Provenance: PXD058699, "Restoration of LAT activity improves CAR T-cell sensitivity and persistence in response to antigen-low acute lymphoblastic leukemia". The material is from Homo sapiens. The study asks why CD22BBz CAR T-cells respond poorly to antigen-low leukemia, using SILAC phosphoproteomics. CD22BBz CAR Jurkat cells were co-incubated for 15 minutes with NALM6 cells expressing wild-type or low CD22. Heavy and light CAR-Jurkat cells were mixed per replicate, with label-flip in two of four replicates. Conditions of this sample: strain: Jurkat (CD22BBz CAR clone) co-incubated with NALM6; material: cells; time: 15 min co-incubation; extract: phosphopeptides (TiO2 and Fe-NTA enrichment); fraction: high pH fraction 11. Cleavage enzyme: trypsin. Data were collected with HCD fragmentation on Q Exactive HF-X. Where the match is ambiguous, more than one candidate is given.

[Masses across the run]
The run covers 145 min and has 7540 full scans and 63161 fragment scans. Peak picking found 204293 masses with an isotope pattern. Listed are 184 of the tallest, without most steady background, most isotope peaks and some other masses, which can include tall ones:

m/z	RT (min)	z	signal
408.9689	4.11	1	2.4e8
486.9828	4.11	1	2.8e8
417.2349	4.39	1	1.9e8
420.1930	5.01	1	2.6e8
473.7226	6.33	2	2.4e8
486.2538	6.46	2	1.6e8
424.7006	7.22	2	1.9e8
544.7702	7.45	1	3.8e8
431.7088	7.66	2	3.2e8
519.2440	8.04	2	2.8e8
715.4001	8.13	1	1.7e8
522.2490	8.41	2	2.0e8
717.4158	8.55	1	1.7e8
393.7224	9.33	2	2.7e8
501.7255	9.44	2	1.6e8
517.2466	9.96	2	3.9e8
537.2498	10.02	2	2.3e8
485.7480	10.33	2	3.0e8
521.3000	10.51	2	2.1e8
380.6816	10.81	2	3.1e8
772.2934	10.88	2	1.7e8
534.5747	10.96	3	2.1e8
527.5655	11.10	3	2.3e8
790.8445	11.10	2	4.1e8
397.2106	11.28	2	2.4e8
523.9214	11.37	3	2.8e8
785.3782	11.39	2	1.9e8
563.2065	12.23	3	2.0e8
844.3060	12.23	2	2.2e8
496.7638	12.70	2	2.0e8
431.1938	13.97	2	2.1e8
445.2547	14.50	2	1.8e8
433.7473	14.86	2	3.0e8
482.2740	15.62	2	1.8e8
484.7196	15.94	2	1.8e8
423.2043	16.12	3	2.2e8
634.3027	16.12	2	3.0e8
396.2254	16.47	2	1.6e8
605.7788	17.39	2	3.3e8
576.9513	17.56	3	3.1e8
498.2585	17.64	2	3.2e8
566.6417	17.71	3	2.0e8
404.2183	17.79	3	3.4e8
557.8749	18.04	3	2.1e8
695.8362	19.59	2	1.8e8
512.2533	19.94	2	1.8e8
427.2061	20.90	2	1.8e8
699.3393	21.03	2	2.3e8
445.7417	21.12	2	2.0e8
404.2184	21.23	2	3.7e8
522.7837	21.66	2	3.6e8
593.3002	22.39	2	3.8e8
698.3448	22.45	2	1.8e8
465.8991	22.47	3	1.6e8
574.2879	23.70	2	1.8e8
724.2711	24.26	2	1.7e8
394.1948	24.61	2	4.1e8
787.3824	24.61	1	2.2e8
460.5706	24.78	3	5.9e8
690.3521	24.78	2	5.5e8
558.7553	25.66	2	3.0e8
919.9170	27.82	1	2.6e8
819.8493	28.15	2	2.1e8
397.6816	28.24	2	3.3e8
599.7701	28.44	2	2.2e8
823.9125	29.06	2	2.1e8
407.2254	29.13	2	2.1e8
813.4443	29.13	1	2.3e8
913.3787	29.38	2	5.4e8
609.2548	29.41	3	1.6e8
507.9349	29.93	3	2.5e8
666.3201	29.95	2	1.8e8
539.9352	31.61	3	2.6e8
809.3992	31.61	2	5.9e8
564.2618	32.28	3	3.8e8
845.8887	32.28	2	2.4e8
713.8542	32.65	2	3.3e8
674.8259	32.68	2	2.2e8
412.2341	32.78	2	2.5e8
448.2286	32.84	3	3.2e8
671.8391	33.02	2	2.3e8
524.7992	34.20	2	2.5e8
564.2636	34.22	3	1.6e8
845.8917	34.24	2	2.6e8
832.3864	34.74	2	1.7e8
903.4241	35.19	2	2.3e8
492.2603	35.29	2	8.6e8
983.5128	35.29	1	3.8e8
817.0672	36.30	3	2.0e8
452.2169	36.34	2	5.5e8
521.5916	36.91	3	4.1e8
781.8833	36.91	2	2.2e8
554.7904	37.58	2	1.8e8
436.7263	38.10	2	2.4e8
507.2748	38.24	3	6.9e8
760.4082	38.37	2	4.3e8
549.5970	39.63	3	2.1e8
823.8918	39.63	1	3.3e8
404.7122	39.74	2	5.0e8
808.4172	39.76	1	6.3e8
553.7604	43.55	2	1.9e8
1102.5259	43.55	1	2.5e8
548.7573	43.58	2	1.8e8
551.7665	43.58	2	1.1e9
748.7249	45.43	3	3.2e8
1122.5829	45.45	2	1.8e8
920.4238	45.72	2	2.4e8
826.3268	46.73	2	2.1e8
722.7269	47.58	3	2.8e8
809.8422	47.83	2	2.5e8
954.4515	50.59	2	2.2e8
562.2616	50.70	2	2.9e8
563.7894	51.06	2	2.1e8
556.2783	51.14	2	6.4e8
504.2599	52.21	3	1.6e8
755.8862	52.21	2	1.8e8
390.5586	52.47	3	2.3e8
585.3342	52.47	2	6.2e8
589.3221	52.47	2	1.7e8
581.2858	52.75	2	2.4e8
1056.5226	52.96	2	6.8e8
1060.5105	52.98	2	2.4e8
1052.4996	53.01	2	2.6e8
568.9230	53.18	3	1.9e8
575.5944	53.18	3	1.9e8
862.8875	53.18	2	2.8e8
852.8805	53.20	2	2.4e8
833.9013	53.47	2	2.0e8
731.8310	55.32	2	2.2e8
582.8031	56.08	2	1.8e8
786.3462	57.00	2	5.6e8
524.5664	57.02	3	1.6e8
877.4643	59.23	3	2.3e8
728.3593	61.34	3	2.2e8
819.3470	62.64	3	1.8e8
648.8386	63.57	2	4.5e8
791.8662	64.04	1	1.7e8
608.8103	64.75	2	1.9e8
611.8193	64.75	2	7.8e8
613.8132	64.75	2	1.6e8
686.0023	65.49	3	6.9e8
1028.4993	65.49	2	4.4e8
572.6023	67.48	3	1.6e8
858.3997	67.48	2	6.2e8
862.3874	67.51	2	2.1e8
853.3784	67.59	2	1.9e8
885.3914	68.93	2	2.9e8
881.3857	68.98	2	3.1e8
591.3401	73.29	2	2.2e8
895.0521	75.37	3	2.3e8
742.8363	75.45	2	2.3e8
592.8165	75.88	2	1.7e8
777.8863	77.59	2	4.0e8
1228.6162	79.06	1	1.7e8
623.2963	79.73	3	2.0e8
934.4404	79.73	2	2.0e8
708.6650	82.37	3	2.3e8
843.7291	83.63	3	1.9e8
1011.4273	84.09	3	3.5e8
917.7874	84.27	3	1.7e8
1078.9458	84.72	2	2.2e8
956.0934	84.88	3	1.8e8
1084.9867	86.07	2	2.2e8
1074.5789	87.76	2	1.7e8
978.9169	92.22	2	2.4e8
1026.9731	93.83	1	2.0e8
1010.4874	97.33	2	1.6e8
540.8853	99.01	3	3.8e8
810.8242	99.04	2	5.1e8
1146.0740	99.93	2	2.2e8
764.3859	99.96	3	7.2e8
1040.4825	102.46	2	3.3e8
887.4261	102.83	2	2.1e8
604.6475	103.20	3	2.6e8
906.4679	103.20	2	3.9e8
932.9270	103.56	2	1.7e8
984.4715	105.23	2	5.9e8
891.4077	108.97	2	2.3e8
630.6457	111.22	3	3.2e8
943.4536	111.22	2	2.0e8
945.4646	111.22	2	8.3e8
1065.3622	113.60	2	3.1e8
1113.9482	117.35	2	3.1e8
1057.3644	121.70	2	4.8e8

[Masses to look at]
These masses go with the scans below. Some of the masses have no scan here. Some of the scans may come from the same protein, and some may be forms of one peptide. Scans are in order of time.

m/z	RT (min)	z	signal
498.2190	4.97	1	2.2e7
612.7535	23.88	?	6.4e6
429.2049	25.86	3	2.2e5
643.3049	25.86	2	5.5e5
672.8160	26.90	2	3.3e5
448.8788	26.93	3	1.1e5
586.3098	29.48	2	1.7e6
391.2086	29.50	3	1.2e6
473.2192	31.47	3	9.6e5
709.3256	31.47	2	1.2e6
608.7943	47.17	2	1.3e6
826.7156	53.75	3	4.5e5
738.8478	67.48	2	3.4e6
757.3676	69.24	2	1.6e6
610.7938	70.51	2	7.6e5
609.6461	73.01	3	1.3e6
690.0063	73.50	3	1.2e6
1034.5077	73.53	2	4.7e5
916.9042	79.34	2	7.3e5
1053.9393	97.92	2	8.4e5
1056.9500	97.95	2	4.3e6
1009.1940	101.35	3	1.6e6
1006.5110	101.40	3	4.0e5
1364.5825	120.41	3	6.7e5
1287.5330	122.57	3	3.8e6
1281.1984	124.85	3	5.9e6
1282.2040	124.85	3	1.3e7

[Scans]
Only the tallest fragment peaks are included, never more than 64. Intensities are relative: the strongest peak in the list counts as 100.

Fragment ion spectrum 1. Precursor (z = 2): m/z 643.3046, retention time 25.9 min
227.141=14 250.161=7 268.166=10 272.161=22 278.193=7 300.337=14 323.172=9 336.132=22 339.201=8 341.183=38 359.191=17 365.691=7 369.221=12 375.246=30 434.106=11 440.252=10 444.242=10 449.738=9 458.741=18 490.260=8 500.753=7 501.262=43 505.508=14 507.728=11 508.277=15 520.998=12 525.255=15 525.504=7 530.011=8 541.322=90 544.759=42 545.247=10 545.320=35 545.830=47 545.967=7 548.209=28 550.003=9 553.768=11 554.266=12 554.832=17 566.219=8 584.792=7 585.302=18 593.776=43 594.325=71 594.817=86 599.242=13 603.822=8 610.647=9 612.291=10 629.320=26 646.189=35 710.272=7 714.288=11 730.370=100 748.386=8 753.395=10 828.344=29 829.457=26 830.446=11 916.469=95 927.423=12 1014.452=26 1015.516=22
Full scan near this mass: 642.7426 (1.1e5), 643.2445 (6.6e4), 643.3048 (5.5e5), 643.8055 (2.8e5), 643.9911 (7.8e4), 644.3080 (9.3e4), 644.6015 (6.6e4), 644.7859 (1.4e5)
Peak identities:
y7-98	730.370
y9-98	916.469
precursor-98^2	594.325
y5-98	501.262
b4-18	341.183
y7	828.344
y9	1014.452
y6-98	629.320
b3	272.161
y9-98^2	458.741
b4	359.191
y10-98^2	508.277
y5	599.242
y8	927.423
y9^2	507.728
y4-98	444.242
b5-18	440.252
y6-17	710.272
y2-98	250.161
y7-98^2	365.691
Sequences that fit:
1. TAVSVTQGGHS(ph)R(+6) | confident
Source protein: Pre-B-cell leukemia transcription factor 2 (PBX2, P40425)

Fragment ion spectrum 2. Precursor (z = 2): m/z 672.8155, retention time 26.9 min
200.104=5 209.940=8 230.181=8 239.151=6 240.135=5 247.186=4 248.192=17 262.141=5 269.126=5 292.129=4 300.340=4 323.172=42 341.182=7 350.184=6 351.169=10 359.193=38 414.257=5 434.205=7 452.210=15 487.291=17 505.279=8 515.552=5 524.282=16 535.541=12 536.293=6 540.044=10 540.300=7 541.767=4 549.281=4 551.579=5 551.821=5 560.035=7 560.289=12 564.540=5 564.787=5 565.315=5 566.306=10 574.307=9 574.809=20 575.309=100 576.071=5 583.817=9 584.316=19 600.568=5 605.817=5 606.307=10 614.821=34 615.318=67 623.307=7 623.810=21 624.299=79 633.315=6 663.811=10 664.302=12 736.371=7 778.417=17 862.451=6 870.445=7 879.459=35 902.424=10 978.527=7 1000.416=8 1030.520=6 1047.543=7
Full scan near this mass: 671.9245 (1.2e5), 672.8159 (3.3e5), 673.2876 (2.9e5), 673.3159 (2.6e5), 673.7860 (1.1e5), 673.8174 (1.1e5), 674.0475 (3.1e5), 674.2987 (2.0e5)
Peak identities:
y3	359.193
y7	879.459
y6	778.417
y4	487.291
y9-98^2	524.282
precursor-17^2	664.302
precursor-18^2	663.811
y9-98	1047.543
y3-18	341.182
y8	978.527
y2	262.141
b3-98	269.126
b2	200.104
Sequences that fit:
1. QAS(ph)VTYQKPDK | confident
Source protein: Syndecan-3 (SDC3, O75056)

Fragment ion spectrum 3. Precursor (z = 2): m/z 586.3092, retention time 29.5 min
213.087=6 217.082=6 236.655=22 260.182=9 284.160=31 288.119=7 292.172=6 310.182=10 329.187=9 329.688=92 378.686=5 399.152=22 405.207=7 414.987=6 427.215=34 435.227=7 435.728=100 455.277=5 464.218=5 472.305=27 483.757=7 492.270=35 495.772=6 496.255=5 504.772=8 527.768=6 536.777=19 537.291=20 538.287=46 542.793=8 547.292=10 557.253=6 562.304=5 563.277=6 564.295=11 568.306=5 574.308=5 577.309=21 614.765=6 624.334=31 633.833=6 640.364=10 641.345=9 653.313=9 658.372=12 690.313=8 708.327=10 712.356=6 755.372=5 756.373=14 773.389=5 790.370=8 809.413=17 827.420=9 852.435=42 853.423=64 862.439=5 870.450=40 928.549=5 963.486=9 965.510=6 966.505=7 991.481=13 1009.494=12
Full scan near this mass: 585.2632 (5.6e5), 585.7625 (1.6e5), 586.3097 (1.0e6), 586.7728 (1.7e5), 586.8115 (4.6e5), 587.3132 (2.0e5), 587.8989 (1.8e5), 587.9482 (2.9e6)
Peak identities:
y7^2	435.728
y5^2	329.688
y7-17	853.423
y7-18	852.435
y7	870.450
y8^2	492.270
y7-17^2	427.215
b3-18	284.160
y3	472.305
internal-PDAD	399.152
precursor-18^2	577.309
y6-17	756.373
b9	991.481
y5	658.372
y5-18	640.364
y2	310.182
y5-17	641.345
a9	963.486
y9^2	542.793
internal-PDADR(+6)E	690.313
y8-17	966.505
y8-17^2	483.757
internal-PD	213.087
y2-18	292.172
b8	862.439
y6	773.389
y3-17	455.277
internal-DADR(+6)	464.218
y6-17^2	378.686
Sequences that fit:
1. STLPDADR(+6)ER(+6) | confident
Source protein: Alpha-actinin-4 (ACTN4, O43707)

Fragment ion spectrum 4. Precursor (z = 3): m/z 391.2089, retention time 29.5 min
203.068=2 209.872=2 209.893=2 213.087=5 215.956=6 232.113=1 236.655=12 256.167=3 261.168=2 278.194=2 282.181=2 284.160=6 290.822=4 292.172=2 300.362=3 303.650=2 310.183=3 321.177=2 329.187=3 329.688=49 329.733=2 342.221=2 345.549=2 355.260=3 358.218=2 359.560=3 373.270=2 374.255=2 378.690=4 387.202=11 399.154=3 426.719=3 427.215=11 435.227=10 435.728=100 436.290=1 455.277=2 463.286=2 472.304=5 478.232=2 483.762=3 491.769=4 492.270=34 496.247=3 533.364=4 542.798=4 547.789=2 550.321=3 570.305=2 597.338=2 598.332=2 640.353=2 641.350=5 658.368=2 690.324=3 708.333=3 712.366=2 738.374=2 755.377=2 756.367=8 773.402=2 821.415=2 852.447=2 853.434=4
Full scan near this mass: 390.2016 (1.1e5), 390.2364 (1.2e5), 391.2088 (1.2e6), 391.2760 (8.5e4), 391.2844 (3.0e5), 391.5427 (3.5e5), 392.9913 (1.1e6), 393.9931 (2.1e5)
Same neutral mass as scan 3, in a different charge state and at about the same time. The peaks in common include that scan's y2, y3, y5, y5^2, y6, y7^2, y8^2 and y9^2.
Peak identities:
y7^2	435.728
y5^2	329.688
y8^2	492.270
y3^2	236.655
y7-17^2	427.215
y6^2	387.202
y6-17	756.367
b3-18	284.160
y3	472.304
internal-PD	213.087
y9^2	542.798
y7^3	290.822
y6-17^2	378.690
y7-18^2	426.719
internal-PDAD	399.154
y2	310.183
b9^2	496.247
y5	658.368
y3-17	455.277
y2-18	292.172
y5-18	640.353
y6	773.402
y4-17	570.305
y5-17^2	321.177
Sequences that fit:
1. STLPDADR(+6)ER(+6) | confident
Source protein: Alpha-actinin-4 (ACTN4, O43707)

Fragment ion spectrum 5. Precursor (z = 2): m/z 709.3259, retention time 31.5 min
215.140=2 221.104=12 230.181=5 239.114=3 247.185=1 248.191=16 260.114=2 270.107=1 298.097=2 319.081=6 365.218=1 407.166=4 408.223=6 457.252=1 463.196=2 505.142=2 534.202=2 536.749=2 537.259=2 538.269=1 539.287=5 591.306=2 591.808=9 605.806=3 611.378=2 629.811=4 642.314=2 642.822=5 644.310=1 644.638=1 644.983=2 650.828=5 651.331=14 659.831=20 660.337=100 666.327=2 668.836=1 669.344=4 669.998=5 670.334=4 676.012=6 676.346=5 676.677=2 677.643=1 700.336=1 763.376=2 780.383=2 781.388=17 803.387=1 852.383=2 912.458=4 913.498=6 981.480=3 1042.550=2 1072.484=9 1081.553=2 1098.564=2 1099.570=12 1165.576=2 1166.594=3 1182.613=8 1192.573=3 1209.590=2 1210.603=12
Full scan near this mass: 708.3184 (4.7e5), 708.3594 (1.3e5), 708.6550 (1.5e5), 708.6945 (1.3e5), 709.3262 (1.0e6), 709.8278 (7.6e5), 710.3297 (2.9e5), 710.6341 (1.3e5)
Peak identities:
precursor-98^2	660.337
y6	781.388
y2	248.191
b2-98	221.104
y9	1099.570
b9-98	1072.484
y10-98^2	591.808
y10-98	1182.613
y3	408.223
b2	319.081
y7	913.498
y2-18	230.181
b5-98	539.287
b8-98	912.458
b4-98	407.166
y4	537.259
y5-18	666.327
internal-PFEC(cam)	534.202
b9-98^2	536.749
y8	1042.550
y6-18	763.376
y9-18	1081.553
b4	505.142
y7^2	457.252
Sequences that fit:
1. HT(ph)GEK(+4)PFEC(cam)PK(+4) | confident
Source protein: Zinc finger and BTB domain-containing protein 48 (ZBTB48, P10074)

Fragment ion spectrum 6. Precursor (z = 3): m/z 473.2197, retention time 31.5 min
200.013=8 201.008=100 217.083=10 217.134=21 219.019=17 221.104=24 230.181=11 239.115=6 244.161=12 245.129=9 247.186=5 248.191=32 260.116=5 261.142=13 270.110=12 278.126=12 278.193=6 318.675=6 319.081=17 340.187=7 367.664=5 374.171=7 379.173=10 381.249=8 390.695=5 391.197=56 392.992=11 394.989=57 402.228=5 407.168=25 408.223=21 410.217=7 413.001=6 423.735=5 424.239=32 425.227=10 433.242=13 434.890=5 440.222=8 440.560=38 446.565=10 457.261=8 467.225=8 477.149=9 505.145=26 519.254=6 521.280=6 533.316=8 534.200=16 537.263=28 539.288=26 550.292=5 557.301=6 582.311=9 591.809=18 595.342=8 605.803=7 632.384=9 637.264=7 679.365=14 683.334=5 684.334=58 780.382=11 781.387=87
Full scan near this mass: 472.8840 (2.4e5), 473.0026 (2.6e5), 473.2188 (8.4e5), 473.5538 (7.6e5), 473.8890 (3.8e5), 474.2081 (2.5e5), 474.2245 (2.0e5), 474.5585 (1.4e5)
Same neutral mass as scan 5, in a different charge state and at about the same time. Shared peaks include that scan's b2, b4, y2, y3, y4, y6 and y7^2.
Peak identities:
y6	781.387
y5	684.334
y6^2	391.197
precursor-98^3	440.560
y2	248.191
y4	537.263
b4	505.145
b5-98	539.288
b4-98	407.168
b2-98	221.104
y3	408.223
internal-PF-28	217.134
y10-98^2	591.809
b2	319.081
internal-PFEC(cam)	534.200
b3-98	278.126
y2-18	230.181
internal-PF	245.129
a4	477.149
y7^2	457.261
b5	637.264
internal-PFE	374.171
b6-98^2	318.675
y4-18	519.254
y9^2	550.292
b6^2	367.664
Sequences that fit:
1. HT(ph)GEK(+4)PFEC(cam)PK(+4) | confident
Source protein: Zinc finger and BTB domain-containing protein 48 (ZBTB48, P10074)

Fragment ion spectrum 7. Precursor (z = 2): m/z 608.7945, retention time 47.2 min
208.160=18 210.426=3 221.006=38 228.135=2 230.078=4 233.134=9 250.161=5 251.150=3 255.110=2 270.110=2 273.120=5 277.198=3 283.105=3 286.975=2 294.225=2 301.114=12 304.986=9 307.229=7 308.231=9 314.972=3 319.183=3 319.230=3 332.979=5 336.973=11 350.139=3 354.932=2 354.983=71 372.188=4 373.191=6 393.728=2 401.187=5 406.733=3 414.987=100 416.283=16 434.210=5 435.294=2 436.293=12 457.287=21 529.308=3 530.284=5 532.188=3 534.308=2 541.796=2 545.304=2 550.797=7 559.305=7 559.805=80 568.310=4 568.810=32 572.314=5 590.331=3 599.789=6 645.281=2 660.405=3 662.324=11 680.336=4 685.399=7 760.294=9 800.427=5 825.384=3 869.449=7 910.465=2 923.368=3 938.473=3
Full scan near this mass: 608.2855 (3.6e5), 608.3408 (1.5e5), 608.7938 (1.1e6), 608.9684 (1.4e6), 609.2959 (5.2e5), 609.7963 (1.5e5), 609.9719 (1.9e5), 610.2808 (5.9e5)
Peak identities:
precursor-98^2	559.805
y3	457.287
b6-98	662.324
b2-17	233.134
b6	760.294
y7-98	869.449
y5	685.399
precursor-18^2	599.789
y6	800.427
b2	250.161
b4-98	434.210
y4	572.314
b7-98	825.384
b7	923.368
b4	532.188
b3-98	319.183
y2-17	277.198
b8-98	938.473
y2	294.225
b5	645.281
Sequences that fit:
1. SR(+6)S(ph)DLDYIR(+6) | confident
Source protein: A-kinase anchor protein 9 (AKAP9, Q99996)

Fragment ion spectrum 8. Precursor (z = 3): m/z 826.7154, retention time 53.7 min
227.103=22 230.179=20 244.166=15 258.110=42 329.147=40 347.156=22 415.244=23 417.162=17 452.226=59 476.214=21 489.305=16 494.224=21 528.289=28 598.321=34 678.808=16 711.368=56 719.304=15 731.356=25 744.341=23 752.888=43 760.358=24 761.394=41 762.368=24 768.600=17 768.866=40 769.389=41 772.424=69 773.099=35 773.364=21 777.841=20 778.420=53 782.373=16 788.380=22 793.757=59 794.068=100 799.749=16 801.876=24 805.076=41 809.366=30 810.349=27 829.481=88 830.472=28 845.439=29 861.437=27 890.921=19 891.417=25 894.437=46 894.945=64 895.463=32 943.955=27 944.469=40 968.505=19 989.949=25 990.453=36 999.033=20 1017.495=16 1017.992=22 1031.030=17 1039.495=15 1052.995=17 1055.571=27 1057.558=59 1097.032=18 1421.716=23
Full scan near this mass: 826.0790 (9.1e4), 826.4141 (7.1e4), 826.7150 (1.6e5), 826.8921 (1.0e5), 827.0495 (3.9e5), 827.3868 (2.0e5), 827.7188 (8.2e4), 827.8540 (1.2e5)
Peak identities:
precursor-98^3	794.068
y7	829.481
y16-98^2 M+1	894.945
y13-98^2	711.368
b8	778.420
y16-98^2	894.437
b3-18	258.110
b8-17	761.394
b4-18	329.147
y11-98^2	598.321
y9^2	528.289
y17-98^2	943.955
y9	1055.571
b9-98	861.437
y13^2	760.358
y14-98^2	801.876
y13-98	1421.716
y7^2	415.244
b4	347.156
y18-98^2 M+1	1017.992
b5	494.224
b5-18	476.214
y4	489.305
y18-98^2	1017.495
Sequences that fit:
1. TSSAFVGKT(ph)PEAS(ph)PEPKDQTLK | probable
Source protein: 26S proteasome non-ATPase regulatory subunit 1 (PSMD1, Q99460)

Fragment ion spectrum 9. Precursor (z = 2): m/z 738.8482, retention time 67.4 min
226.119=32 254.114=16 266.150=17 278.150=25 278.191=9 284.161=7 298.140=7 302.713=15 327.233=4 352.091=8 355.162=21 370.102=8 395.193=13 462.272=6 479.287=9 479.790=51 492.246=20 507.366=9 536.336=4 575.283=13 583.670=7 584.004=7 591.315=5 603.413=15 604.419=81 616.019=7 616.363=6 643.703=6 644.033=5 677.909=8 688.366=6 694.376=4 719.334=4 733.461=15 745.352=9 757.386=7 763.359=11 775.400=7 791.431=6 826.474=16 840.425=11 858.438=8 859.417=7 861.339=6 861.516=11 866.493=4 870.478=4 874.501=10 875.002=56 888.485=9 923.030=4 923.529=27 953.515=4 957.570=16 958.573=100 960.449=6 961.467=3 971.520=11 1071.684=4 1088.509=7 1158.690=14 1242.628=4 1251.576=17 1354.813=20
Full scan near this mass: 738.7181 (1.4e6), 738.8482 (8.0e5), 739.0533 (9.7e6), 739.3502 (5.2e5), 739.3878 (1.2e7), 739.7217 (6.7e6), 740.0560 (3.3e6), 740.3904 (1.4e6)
Peak identities:
b2	226.119
y9	1251.576
y8	1088.509
y6	859.417
y7	960.449
Sequences that fit:
1. PQYQTWEEFSR(+6) | possible
Source protein: Signal recognition particle 9 kDa protein (SRP9, P49458), if the peptide is right

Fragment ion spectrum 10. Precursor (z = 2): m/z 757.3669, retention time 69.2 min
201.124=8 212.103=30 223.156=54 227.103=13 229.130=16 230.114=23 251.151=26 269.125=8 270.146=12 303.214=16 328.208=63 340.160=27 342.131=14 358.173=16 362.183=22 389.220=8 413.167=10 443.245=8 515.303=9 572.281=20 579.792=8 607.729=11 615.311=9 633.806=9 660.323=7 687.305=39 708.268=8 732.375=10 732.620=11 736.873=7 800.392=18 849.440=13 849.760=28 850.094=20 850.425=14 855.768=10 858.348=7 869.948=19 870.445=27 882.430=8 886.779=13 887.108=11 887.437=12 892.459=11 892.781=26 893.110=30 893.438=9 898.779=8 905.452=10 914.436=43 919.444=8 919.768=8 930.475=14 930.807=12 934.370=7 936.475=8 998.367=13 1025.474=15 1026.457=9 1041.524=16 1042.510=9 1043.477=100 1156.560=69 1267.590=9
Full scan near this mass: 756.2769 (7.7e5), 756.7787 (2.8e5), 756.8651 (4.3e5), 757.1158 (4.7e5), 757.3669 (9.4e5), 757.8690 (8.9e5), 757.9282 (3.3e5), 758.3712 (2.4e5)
Peak identities:
y8	1043.477
y9	1156.560
y2	328.208
y7	914.436
y5	687.305
b3-18	212.103
b4-18	340.160
b3	230.114
y4	572.281
y6	800.392
b4	358.173
y8-18	1025.474
y8-17	1026.457
y10-17	1267.590
y10-18^2	633.806
Sequences that fit:
1. AGTQIENIDEDFR(+6) | confident
Source protein: Alpha-actinin-4 (ACTN4, O43707)

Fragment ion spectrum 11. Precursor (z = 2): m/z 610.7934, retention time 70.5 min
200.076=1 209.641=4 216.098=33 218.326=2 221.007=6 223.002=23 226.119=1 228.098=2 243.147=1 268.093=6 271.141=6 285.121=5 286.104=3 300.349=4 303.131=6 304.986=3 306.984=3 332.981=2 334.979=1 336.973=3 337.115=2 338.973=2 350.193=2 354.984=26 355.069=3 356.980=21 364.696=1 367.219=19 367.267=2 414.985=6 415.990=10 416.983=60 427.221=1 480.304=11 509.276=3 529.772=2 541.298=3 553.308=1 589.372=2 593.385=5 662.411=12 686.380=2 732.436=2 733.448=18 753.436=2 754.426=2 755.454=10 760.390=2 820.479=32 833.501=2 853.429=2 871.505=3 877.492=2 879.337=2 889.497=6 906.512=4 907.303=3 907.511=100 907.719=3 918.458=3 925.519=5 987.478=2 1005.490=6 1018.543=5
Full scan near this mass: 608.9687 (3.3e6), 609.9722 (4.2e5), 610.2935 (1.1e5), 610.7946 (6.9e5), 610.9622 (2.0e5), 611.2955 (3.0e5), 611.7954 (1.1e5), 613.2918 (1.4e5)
Peak identities:
y8-98	907.511
b2	216.098
y7-98	820.479
y2	367.219
y6-98	733.448
y5-98	662.411
y3	480.304
b3	303.131
y8	1005.490
y4	593.385
b3-18	285.121
b3-17	286.104
y7	918.458
y2-17	350.193
y5	760.390
y8-18	987.478
Sequences that fit:
1. SQSSAS(ph)LIWR(+6) | confident
Source protein: A-kinase anchor protein 9 (AKAP9, Q99996)

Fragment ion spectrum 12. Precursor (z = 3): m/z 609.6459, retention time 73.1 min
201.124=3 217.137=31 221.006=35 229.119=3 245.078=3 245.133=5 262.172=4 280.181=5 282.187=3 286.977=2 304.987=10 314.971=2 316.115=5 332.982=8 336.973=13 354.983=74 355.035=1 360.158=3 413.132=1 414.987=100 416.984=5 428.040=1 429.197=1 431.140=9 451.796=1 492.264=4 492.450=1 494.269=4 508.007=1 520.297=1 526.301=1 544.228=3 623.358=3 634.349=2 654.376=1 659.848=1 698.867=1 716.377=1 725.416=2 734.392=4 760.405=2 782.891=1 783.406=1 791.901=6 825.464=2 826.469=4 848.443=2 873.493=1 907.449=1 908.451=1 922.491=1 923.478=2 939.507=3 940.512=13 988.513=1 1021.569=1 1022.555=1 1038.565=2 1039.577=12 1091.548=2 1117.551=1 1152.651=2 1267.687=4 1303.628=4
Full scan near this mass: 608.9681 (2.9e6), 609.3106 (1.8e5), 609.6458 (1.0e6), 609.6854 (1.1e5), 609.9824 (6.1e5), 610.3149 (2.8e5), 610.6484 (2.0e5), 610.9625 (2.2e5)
Peak identities:
a2	217.137
y8	940.512
y9	1039.577
internal-DAED	431.140
y14^2	791.901
internal-DAE	316.115
b2	245.133
y2	280.181
y7	826.469
y2-18	262.172
y13^2	734.392
y11	1267.687
y4	492.264
b3	360.158
y15^2	848.443
y6	725.416
y10	1152.651
y11^2	634.349
y8-17	923.478
y5	654.376
y8-18	922.491
y9-18	1021.569
internal-LDAE	429.197
y9^2	520.297
y14-18^2	782.891
y9-17	1022.555
y12^2	698.867
Sequences that fit:
1. MLDAEDIVNTAR(+6)PDEK(+4) | confident
Source protein: Alpha-actinin-4 (ACTN4, O43707)

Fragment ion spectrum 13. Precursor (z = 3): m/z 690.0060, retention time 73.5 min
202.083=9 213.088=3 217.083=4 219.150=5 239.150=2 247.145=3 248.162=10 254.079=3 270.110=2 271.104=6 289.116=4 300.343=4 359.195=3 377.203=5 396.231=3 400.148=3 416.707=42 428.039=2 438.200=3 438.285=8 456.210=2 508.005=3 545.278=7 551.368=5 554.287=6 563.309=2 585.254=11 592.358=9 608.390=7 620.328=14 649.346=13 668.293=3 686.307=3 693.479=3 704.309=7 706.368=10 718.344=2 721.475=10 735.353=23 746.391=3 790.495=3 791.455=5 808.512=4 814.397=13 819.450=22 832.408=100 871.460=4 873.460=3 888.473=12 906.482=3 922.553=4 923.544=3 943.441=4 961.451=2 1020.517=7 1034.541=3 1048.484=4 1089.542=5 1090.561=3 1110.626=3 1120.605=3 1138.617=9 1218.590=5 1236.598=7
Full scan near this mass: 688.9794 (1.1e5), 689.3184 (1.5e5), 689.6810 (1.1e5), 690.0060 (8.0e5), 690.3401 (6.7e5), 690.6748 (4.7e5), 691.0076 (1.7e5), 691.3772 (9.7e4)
Peak identities:
y8	832.408
y8^2	416.707
y7	735.353
b7	819.450
y6	620.328
b5	649.346
y8-18	814.397
b8-18	888.473
internal-PN(deam)GSVE	585.254
b6	706.368
y2	248.162
b7-98	721.475
b11-98	1138.617
internal-SN	202.083
b4-98	438.285
b9	1020.517
b10-18^2	545.278
b11	1236.598
b6-98	608.390
b10^2	554.287
internal-SNS-18	271.104
b10-18	1089.542
b5-98	551.368
b11-18	1218.590
a7	791.455
y3	377.203
b9-98	922.553
internal-SE	217.083
b8-98	808.512
y9-18	943.441
internal-SNS	289.116
y10	1048.484
y3-18	359.195
internal-PN(deam)	213.088
b8	906.482
internal-PN(deam)G	270.110
y5	563.309
b2-17	239.150
y9	961.451
internal-PN(deam)GSV	456.210
Sequences that fit:
1. VRS(ph)LLGLSNSEPN(deam)GSVETK | probable
Source protein: Striatin-3 (STRN3, Q13033)

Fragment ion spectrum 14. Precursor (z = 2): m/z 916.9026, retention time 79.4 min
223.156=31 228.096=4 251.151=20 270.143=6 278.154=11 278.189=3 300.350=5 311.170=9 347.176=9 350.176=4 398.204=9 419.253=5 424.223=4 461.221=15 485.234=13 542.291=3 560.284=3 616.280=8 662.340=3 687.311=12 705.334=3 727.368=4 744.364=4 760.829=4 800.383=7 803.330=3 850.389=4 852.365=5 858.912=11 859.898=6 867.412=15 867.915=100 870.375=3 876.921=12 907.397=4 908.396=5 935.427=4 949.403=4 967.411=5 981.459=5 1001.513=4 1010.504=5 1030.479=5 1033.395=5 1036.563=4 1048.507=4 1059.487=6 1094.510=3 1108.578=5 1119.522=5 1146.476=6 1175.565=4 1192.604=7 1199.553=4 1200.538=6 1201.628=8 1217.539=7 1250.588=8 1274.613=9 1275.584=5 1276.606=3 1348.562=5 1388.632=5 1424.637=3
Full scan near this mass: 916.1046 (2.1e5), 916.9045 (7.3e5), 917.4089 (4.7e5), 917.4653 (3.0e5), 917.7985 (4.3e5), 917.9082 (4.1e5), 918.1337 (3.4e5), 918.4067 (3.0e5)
Peak identities:
precursor-98^2	867.915
b4-98	461.221
y4	485.234
y6	687.311
b2	278.154
y3	398.204
y11	1274.613
y2	311.170
b3-98	347.176
b11-98	1250.588
y5	616.280
b10	1217.539
y7	800.383
b9	1146.476
y12	1388.632
b11	1348.562
precursor-17^2	908.396
b8	1033.395
y9	1030.479
b8-98	935.427
b9-98	1048.507
b10-98^2	560.284
b13-98	1424.637
b6-98	705.334
b6	803.330
Sequences that fit:
1. R(+6)DS(ph)NPFTEIAMSSC(cam)K(+4) | confident
Source protein: Small conductance calcium-activated potassium channel protein 3 (KCNN3, Q9UGI6)

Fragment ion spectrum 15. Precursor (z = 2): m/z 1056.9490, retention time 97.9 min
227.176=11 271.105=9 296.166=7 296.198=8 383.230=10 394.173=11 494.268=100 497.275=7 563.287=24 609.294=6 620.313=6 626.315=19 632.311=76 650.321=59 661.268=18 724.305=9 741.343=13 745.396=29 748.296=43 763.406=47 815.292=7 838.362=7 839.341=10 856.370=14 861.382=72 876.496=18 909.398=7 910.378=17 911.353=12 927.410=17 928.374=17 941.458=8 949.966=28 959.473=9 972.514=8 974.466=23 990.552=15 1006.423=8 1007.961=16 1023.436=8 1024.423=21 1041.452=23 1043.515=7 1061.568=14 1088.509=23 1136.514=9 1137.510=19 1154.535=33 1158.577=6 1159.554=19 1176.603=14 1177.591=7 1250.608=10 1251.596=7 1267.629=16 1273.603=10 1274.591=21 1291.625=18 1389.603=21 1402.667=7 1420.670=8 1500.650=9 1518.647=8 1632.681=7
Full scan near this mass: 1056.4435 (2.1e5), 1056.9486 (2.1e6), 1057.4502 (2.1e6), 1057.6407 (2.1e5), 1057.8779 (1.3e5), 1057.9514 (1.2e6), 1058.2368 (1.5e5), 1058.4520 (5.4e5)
Peak identities:
y4	494.268
y7	861.382
y6-98	650.321
y7-98	763.406
y6	748.296
b11-98	1154.535
y5-98	563.287
b10-98	1041.452
y9	1088.509
y8	974.466
y12	1389.603
y10	1159.554
b6-98	626.315
y12-98	1291.625
y5	661.268
y8-98	876.496
b9-98	927.410
b12-98	1267.629
precursor-98^2	1007.961
y10-98	1061.568
y11-98	1176.603
b8-98	856.370
b7-98	741.343
b3	394.173
b2	227.176
b4-98	383.230
y13-18	1500.650
y13-98	1420.670
y13	1518.647
b3-98	296.198
b5-98	497.275
y2	296.166
y14	1632.681
Sequences that fit:
1. LLS(ph)SNEDDANILSS(ph)PTDR(+6) | probable
2. LLSS(ph)NEDDANILSS(ph)PTDR(+6) | unlikely
Source protein: Mediator of RNA polymerase II transcription subunit 24 (MED24, O75448)

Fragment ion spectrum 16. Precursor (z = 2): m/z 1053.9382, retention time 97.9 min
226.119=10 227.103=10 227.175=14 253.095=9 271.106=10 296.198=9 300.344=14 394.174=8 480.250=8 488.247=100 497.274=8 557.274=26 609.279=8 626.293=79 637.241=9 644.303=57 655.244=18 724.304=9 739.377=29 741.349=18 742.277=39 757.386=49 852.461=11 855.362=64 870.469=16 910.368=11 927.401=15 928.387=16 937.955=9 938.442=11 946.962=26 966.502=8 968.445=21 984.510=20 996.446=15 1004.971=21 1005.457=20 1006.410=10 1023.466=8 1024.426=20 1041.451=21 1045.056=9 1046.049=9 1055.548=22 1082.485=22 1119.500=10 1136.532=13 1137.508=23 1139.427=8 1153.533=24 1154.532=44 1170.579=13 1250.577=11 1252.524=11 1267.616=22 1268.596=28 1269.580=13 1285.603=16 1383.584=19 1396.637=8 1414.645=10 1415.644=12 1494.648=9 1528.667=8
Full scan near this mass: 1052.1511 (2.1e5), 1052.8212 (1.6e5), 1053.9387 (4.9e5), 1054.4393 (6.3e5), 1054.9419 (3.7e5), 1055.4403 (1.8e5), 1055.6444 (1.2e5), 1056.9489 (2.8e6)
Relative to scan 15, the neutral mass is about 6.02 Da lighter. The peaks in common include that scan's b2 and b3. Moved by the same mass: scan 15's y4 to 488.247, y5 to 655.244, y6 to 742.277, y7 to 855.362, y8 to 968.445.
Peak identities:
y4	488.247
y7	855.362
y6-98	644.303
y7-98	757.386
b11-98	1154.532
y6	742.277
y5-98	557.274
y10	1153.533
y9	1082.485
y10-98	1055.548
b12-98	1267.616
b10-98	1041.451
y8	968.445
y9-98	984.510
y12	1383.584
b7-98	741.349
y5	655.244
y8-98	870.469
y12-98	1285.603
b9-98	927.401
b2	227.175
y11-98	1170.579
y13-98 M+1	1415.644
y13-98	1414.645
b3-98	296.198
b10	1139.427
b5-98	497.274
b3	394.174
Sequences that fit:
1. LLS(ph)SNEDDANILSS(ph)PTDR | probable
2. LLSS(ph)NEDDANILSS(ph)PTDR | unlikely
Source protein: Mediator of RNA polymerase II transcription subunit 24 (MED24, O75448)

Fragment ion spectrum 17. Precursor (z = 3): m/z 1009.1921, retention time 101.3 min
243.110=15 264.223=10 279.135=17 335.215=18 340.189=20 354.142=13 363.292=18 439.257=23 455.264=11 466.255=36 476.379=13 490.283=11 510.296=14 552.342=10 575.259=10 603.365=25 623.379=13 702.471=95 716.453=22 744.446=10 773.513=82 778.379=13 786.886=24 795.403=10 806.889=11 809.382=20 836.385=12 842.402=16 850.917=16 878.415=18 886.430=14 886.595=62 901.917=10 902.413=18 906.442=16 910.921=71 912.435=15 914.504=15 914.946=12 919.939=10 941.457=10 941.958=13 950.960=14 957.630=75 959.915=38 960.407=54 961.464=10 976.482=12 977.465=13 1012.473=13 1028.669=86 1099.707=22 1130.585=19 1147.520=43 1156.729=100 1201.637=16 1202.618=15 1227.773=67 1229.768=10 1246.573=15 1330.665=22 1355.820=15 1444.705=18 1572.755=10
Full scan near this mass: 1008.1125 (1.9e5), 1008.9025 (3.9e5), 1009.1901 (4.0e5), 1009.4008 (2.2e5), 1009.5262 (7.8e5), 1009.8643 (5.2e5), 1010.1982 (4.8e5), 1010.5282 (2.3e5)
Peak identities:
y12	1156.729
y6	702.471
y10	1028.669
y7	773.513
y9	957.630
y13	1227.773
y8	886.595
b5	603.365
b14-98^2	786.886
internal-PEIV	439.257
b12-98	1330.665
y11	1099.707
b6	716.453
internal-PEI	340.189
b10-98	1130.585
y3	363.292
b13-98	1444.705
b15-98^2	850.917
b11-98	1201.637
internal-NQ	243.110
y14	1355.820
b16-98^2	886.430
y4	476.379
b17-98^2	914.946
internal-K(+4)EEV	490.283
y2	264.223
internal-PEIVI	552.342
Sequences that fit:
1. IK(+4)EEVLS(ph)ESEAENQQAGAAALAPEIVIK(+4) | likely
2. IK(+4)EEVLSES(ph)EAENQQAGAAALAPEIVIK(+4) | unlikely
Source protein: Anaphase-promoting complex subunit 4 (ANAPC4, Q9UJX5)

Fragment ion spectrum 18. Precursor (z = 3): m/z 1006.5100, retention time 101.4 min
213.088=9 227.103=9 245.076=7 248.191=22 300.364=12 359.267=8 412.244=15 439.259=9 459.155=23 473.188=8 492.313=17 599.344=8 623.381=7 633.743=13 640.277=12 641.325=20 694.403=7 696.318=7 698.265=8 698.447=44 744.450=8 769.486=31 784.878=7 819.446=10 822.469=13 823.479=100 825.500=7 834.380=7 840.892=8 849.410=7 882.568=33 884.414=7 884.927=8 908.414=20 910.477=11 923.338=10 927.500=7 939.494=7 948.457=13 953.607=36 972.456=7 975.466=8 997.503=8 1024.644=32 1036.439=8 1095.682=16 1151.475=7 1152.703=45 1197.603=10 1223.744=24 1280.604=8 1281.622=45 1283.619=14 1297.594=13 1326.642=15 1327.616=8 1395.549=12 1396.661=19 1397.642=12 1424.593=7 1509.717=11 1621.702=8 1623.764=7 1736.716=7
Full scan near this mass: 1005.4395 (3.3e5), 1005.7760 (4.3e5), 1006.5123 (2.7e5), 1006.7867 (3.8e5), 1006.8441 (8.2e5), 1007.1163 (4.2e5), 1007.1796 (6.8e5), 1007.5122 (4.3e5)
Peak identities:
y12	1152.703
y6	698.447
y9	953.607
y8	882.568
y10	1024.644
y7	769.486
y13	1223.744
y11	1095.682
b12-98	1326.642
b18-98^2	948.457
b11-98	1197.603
internal-PEIV	439.259
b5	599.344
y3	359.267
b14-98^2	784.878
Sequences that fit:
1. IKEEVLS(ph)ESEAENQQAGAAALAPEIVIK | likely
2. IKEEVLSES(ph)EAENQQAGAAALAPEIVIK | unlikely
Source protein: Anaphase-promoting complex subunit 4 (ANAPC4, Q9UJX5)

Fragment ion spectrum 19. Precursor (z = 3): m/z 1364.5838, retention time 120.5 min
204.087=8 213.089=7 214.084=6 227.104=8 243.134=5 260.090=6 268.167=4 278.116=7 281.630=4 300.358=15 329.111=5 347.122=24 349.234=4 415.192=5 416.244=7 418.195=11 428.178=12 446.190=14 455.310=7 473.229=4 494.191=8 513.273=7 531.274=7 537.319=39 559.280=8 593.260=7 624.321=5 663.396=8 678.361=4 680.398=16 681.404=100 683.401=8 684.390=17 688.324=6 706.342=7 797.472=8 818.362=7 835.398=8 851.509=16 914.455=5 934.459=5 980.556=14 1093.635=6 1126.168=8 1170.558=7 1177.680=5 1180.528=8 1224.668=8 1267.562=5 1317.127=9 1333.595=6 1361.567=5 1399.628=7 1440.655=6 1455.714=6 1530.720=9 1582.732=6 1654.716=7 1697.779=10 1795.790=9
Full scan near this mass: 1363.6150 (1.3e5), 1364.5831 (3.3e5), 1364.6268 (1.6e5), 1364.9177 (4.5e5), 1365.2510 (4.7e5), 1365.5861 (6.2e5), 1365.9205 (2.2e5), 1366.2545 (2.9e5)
Peak identities:
y6	681.404
b4	347.122
y8	851.509
b5	446.190
y9	980.556
b5-18	428.178
a5	418.195
y6-18	663.396
b11-17	1180.528
y11	1224.668
b6	559.280
internal-PE	227.104
internal-PEGK(+4)	416.244
internal-PEGK(+4)D	531.274
y4	455.310
b7	688.324
y10	1093.635
internal-SGD	260.090
b3-18	214.084
internal-LE	243.134
b4-18	329.111
internal-GIP	268.167
Sequences that fit:
1. SSGDVLETFNFLENADDS(ph)DEDEENDMIEGIPEGK(+4)DK(+4) | likely
2. SSGDVLET(ph)FNFLENADDSDEDEENDMIEGIPEGK(+4)DK(+4) | unlikely
Source protein: Striatin-3 (STRN3, Q13033)

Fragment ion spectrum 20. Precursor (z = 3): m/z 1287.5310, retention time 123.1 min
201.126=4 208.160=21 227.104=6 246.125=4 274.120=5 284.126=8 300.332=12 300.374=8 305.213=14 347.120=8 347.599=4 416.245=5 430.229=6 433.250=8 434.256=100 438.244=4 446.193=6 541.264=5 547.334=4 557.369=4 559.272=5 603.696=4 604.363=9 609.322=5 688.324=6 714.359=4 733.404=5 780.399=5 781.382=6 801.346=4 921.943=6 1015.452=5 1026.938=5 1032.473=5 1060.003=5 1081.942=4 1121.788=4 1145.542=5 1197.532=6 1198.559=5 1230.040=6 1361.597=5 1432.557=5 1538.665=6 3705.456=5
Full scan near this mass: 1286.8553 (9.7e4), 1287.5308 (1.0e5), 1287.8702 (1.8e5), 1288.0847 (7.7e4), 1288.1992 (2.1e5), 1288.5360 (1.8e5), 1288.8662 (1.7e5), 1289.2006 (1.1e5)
Peak identities:
y4	434.256
y2	208.160
y6	604.363
internal-PEG	284.126
b4	347.120
b7	688.324
b11	1197.532
internal-PE	227.104
b5	446.193
y4-18	416.245
y7	733.404
b6	559.272
b6-18	541.264
b10-18	1032.473
y5	547.334
Sequences that fit:
1. SSGDVLETFNFLENADDS(ph)DEDEENDM(ox)IEGIPEGK(+4) | likely
2. SSGDVLET(ph)FNFLENADDSDEDEENDM(ox)IEGIPEGK(+4) | unlikely
Source protein: Striatin-3 (STRN3, Q13033)

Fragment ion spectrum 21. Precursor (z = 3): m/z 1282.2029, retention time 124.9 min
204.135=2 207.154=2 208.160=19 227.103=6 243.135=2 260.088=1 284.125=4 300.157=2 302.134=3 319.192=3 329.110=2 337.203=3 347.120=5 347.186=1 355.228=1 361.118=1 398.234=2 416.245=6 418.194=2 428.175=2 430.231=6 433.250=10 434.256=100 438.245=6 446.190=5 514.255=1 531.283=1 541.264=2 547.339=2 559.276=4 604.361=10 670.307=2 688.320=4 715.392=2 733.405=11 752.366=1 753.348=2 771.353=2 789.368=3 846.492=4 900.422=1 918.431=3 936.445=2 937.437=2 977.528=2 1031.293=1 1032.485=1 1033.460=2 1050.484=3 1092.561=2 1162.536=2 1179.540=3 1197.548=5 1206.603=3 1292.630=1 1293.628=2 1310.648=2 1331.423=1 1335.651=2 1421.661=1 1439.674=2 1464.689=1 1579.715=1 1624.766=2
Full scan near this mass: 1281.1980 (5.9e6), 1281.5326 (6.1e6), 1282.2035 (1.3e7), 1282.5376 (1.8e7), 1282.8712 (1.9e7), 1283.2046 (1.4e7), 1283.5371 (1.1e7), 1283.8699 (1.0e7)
Peak identities:
y4	434.256
y2	208.160
y7	733.405
y6	604.361
internal-PE	227.103
y4-18	416.245
b11	1197.548
b4	347.120
b5	446.190
b7	688.320
internal-PEG	284.125
y8	846.492
b6	559.276
y3-18	319.192
y3	337.203
b9-18	918.431
y11	1206.603
b11-18	1179.540
b10	1050.484
b8	789.368
y9	977.528
b8-18	771.353
b5-18	428.175
a5	418.194
b6-18	541.264
b7-18	670.307
b12	1310.648
internal-IEG	300.157
y12	1335.651
y5	547.339
internal-LE	243.135
y7-18	715.392
b13	1439.674
b4-18	329.110
b12-18 M+1	1293.628
b9	936.445
b15	1624.766
b10-17	1033.460
y10	1092.561
y14	1579.715
internal-NDM	361.118
b12-18	1292.630
y13	1464.689
a6	531.283
b13-18	1421.661
internal-SGD	260.088
Sequences that fit:
1. SSGDVLETFNFLENADDS(ph)DEDEENDMIEGIPEGK(+4) | confident
Source protein: Striatin-3 (STRN3, Q13033)

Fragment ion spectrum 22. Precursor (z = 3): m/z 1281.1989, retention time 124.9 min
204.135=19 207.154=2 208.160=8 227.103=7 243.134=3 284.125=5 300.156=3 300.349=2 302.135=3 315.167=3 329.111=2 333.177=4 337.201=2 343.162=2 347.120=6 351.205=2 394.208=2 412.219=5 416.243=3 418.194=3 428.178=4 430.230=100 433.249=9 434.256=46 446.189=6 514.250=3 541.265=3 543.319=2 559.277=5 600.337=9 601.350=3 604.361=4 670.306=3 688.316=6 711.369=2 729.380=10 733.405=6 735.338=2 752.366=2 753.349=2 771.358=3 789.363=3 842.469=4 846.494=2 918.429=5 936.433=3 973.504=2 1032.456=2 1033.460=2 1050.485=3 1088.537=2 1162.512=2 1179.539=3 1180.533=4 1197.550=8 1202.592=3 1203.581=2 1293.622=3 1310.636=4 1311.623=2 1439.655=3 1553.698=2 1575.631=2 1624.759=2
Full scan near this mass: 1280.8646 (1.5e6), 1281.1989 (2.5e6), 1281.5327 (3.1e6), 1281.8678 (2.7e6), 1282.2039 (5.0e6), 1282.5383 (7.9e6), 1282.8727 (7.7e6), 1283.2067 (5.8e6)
Peak identities:
y4	430.230
y2	204.135
y7	729.380
y6	600.337
b11	1197.550
internal-PE	227.103
b7	688.316
b5	446.189
b4	347.120
y4-18	412.219
b6	559.277
internal-PEG	284.125
b9-18	918.429
y8	842.469
b5-18	428.178
y3	333.177
b11-17	1180.533
b12	1310.636
b10	1050.485
b11-18	1179.539
y3-18	315.167
b7-18	670.306
b8	789.363
internal-IEG	300.156
b13	1439.655
b12-17	1293.622
b8-18	771.358
b6-18	541.265
b9	936.433
internal-LE	243.134
y11	1202.592
a5	418.194
b15	1624.759
y9	973.504
y5	543.319
b10-17	1033.460
y7-18	711.369
y10	1088.537
b10-18	1032.456
b4-18	329.111
b14	1553.698
Sequences that fit:
1. SSGDVLETFNFLENADDS(ph)DEDEENDMIEGIPEGK selected as M+1 | probable
Source protein: Striatin-3 (STRN3, Q13033)

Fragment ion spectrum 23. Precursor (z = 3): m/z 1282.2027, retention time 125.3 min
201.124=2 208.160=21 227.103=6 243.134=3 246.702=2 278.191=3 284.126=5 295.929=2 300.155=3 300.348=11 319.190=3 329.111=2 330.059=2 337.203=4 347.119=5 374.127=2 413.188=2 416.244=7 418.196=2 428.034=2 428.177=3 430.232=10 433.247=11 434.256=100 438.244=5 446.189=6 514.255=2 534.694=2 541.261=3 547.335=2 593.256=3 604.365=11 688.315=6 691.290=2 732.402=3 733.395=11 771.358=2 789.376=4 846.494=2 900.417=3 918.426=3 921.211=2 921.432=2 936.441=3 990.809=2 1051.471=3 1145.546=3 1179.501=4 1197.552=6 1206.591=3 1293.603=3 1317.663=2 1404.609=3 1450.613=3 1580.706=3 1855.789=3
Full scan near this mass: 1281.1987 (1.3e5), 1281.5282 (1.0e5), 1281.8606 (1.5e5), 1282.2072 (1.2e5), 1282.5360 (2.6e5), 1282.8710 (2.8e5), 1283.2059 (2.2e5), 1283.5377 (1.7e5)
The same precursor as scan 21 and at about the same time. Shared peaks include scan 21's y2, y3, y4, y5, y6, y7, y8 and y11.
Peak identities:
y4	434.256
y2	208.160
y6	604.365
y7	733.395
y4-18	416.244
internal-PE	227.103
b5	446.189
b7	688.315
b11	1197.552
b4	347.119
internal-PEG	284.126
y3	337.203
b8	789.376
internal-LE	243.134
b6-18	541.261
y3-18	319.190
b9-18	918.426
b5-18	428.177
internal-IEG	300.155
y11	1206.591
b12-17	1293.603
b9	936.441
y8	846.494
a5	418.196
b8-18	771.358
y5	547.335
b4-18	329.111
Sequences that fit:
1. SSGDVLETFNFLENADDS(ph)DEDEENDMIEGIPEGK(+4) | probable
Source protein: Striatin-3 (STRN3, Q13033)

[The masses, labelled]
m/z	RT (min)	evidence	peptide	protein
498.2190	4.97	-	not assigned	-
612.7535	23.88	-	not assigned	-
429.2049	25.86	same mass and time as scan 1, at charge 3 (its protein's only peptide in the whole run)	TAVSVTQGGHS(ph)R(+6)	PBX2 (rests on one peptide)
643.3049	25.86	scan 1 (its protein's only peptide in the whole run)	TAVSVTQGGHS(ph)R(+6)	PBX2 (rests on one peptide)
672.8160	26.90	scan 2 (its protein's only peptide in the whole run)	QAS(ph)VTYQKPDK	SDC3 (rests on one peptide)
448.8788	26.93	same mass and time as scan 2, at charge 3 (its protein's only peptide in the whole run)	QAS(ph)VTYQKPDK	SDC3 (rests on one peptide)
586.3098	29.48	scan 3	STLPDADR(+6)ER(+6)	ACTN4
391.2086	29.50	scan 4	STLPDADR(+6)ER(+6)	ACTN4
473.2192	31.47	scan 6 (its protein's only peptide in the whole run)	HT(ph)GEK(+4)PFEC(cam)PK(+4)	ZBTB48 (rests on one peptide)
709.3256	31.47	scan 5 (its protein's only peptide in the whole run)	HT(ph)GEK(+4)PFEC(cam)PK(+4)	ZBTB48 (rests on one peptide)
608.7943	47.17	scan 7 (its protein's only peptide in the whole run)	SR(+6)S(ph)DLDYIR(+6)	AKAP9 (rests on one peptide)
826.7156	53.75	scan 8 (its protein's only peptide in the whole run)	TSSAFVGKT(ph)PEAS(ph)PEPKDQTLK	PSMD1 (rests on one peptide)
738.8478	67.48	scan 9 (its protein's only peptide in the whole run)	PQYQTWEEFSR(+6) (uncertain)	SRP9, if the peptide is right (rests on one peptide)
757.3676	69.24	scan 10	AGTQIENIDEDFR(+6)	ACTN4
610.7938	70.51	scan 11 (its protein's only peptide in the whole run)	SQSSAS(ph)LIWR(+6)	AKAP9 (rests on one peptide)
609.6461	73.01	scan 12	MLDAEDIVNTAR(+6)PDEK(+4)	ACTN4
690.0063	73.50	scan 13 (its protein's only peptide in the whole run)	VRS(ph)LLGLSNSEPN(deam)GSVETK	STRN3 (rests on one peptide)
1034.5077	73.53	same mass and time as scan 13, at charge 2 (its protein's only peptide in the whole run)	VRS(ph)LLGLSNSEPN(deam)GSVETK	STRN3 (rests on one peptide)
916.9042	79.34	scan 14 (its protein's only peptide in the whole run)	R(+6)DS(ph)NPFTEIAMSSC(cam)K(+4)	KCNN3 (rests on one peptide)
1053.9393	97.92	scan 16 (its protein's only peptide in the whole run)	LLS(ph)SNEDDANILSS(ph)PTDR (site uncertain)	MED24 (rests on one peptide)
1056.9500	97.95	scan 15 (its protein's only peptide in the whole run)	LLS(ph)SNEDDANILSS(ph)PTDR(+6) (site uncertain)	MED24 (rests on one peptide)
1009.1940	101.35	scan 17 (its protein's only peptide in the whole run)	IK(+4)EEVLS(ph)ESEAENQQAGAAALAPEIVIK(+4) (site uncertain)	ANAPC4 (rests on one peptide)
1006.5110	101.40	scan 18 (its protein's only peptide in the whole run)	IKEEVLS(ph)ESEAENQQAGAAALAPEIVIK (site uncertain)	ANAPC4 (rests on one peptide)
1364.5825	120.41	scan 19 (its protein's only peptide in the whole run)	SSGDVLETFNFLENADDS(ph)DEDEENDMIEGIPEGK(+4)DK(+4) (site uncertain)	STRN3 (rests on one peptide)
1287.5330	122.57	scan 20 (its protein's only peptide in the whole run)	SSGDVLETFNFLENADDS(ph)DEDEENDM(ox)IEGIPEGK(+4) (site uncertain)	STRN3 (rests on one peptide)
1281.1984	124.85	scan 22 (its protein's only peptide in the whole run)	SSGDVLETFNFLENADDS(ph)DEDEENDMIEGIPEGK selected as M+1	STRN3 (rests on one peptide)
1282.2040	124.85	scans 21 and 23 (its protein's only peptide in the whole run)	SSGDVLETFNFLENADDS(ph)DEDEENDMIEGIPEGK(+4)	STRN3 (rests on one peptide)

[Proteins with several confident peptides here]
- Scans 3, 4, 10 and 12: 3 peptides of Alpha-actinin-4 (ACTN4, O43707). These scans cover residues 67-79, 240-255 and 575-584 of its 911 residues.
- Scans 7 and 11: 2 peptides of A-kinase anchor protein 9 (AKAP9, Q99996). These scans cover residues 1763-1772 and 3833-3841 of its 3907 residues.
- Scans 13, 19, 20, 21, 22 and 23: 3 peptides of Striatin-3 (STRN3, Q13033). These scans cover residues 200-218 and 240-275 of its 797 residues.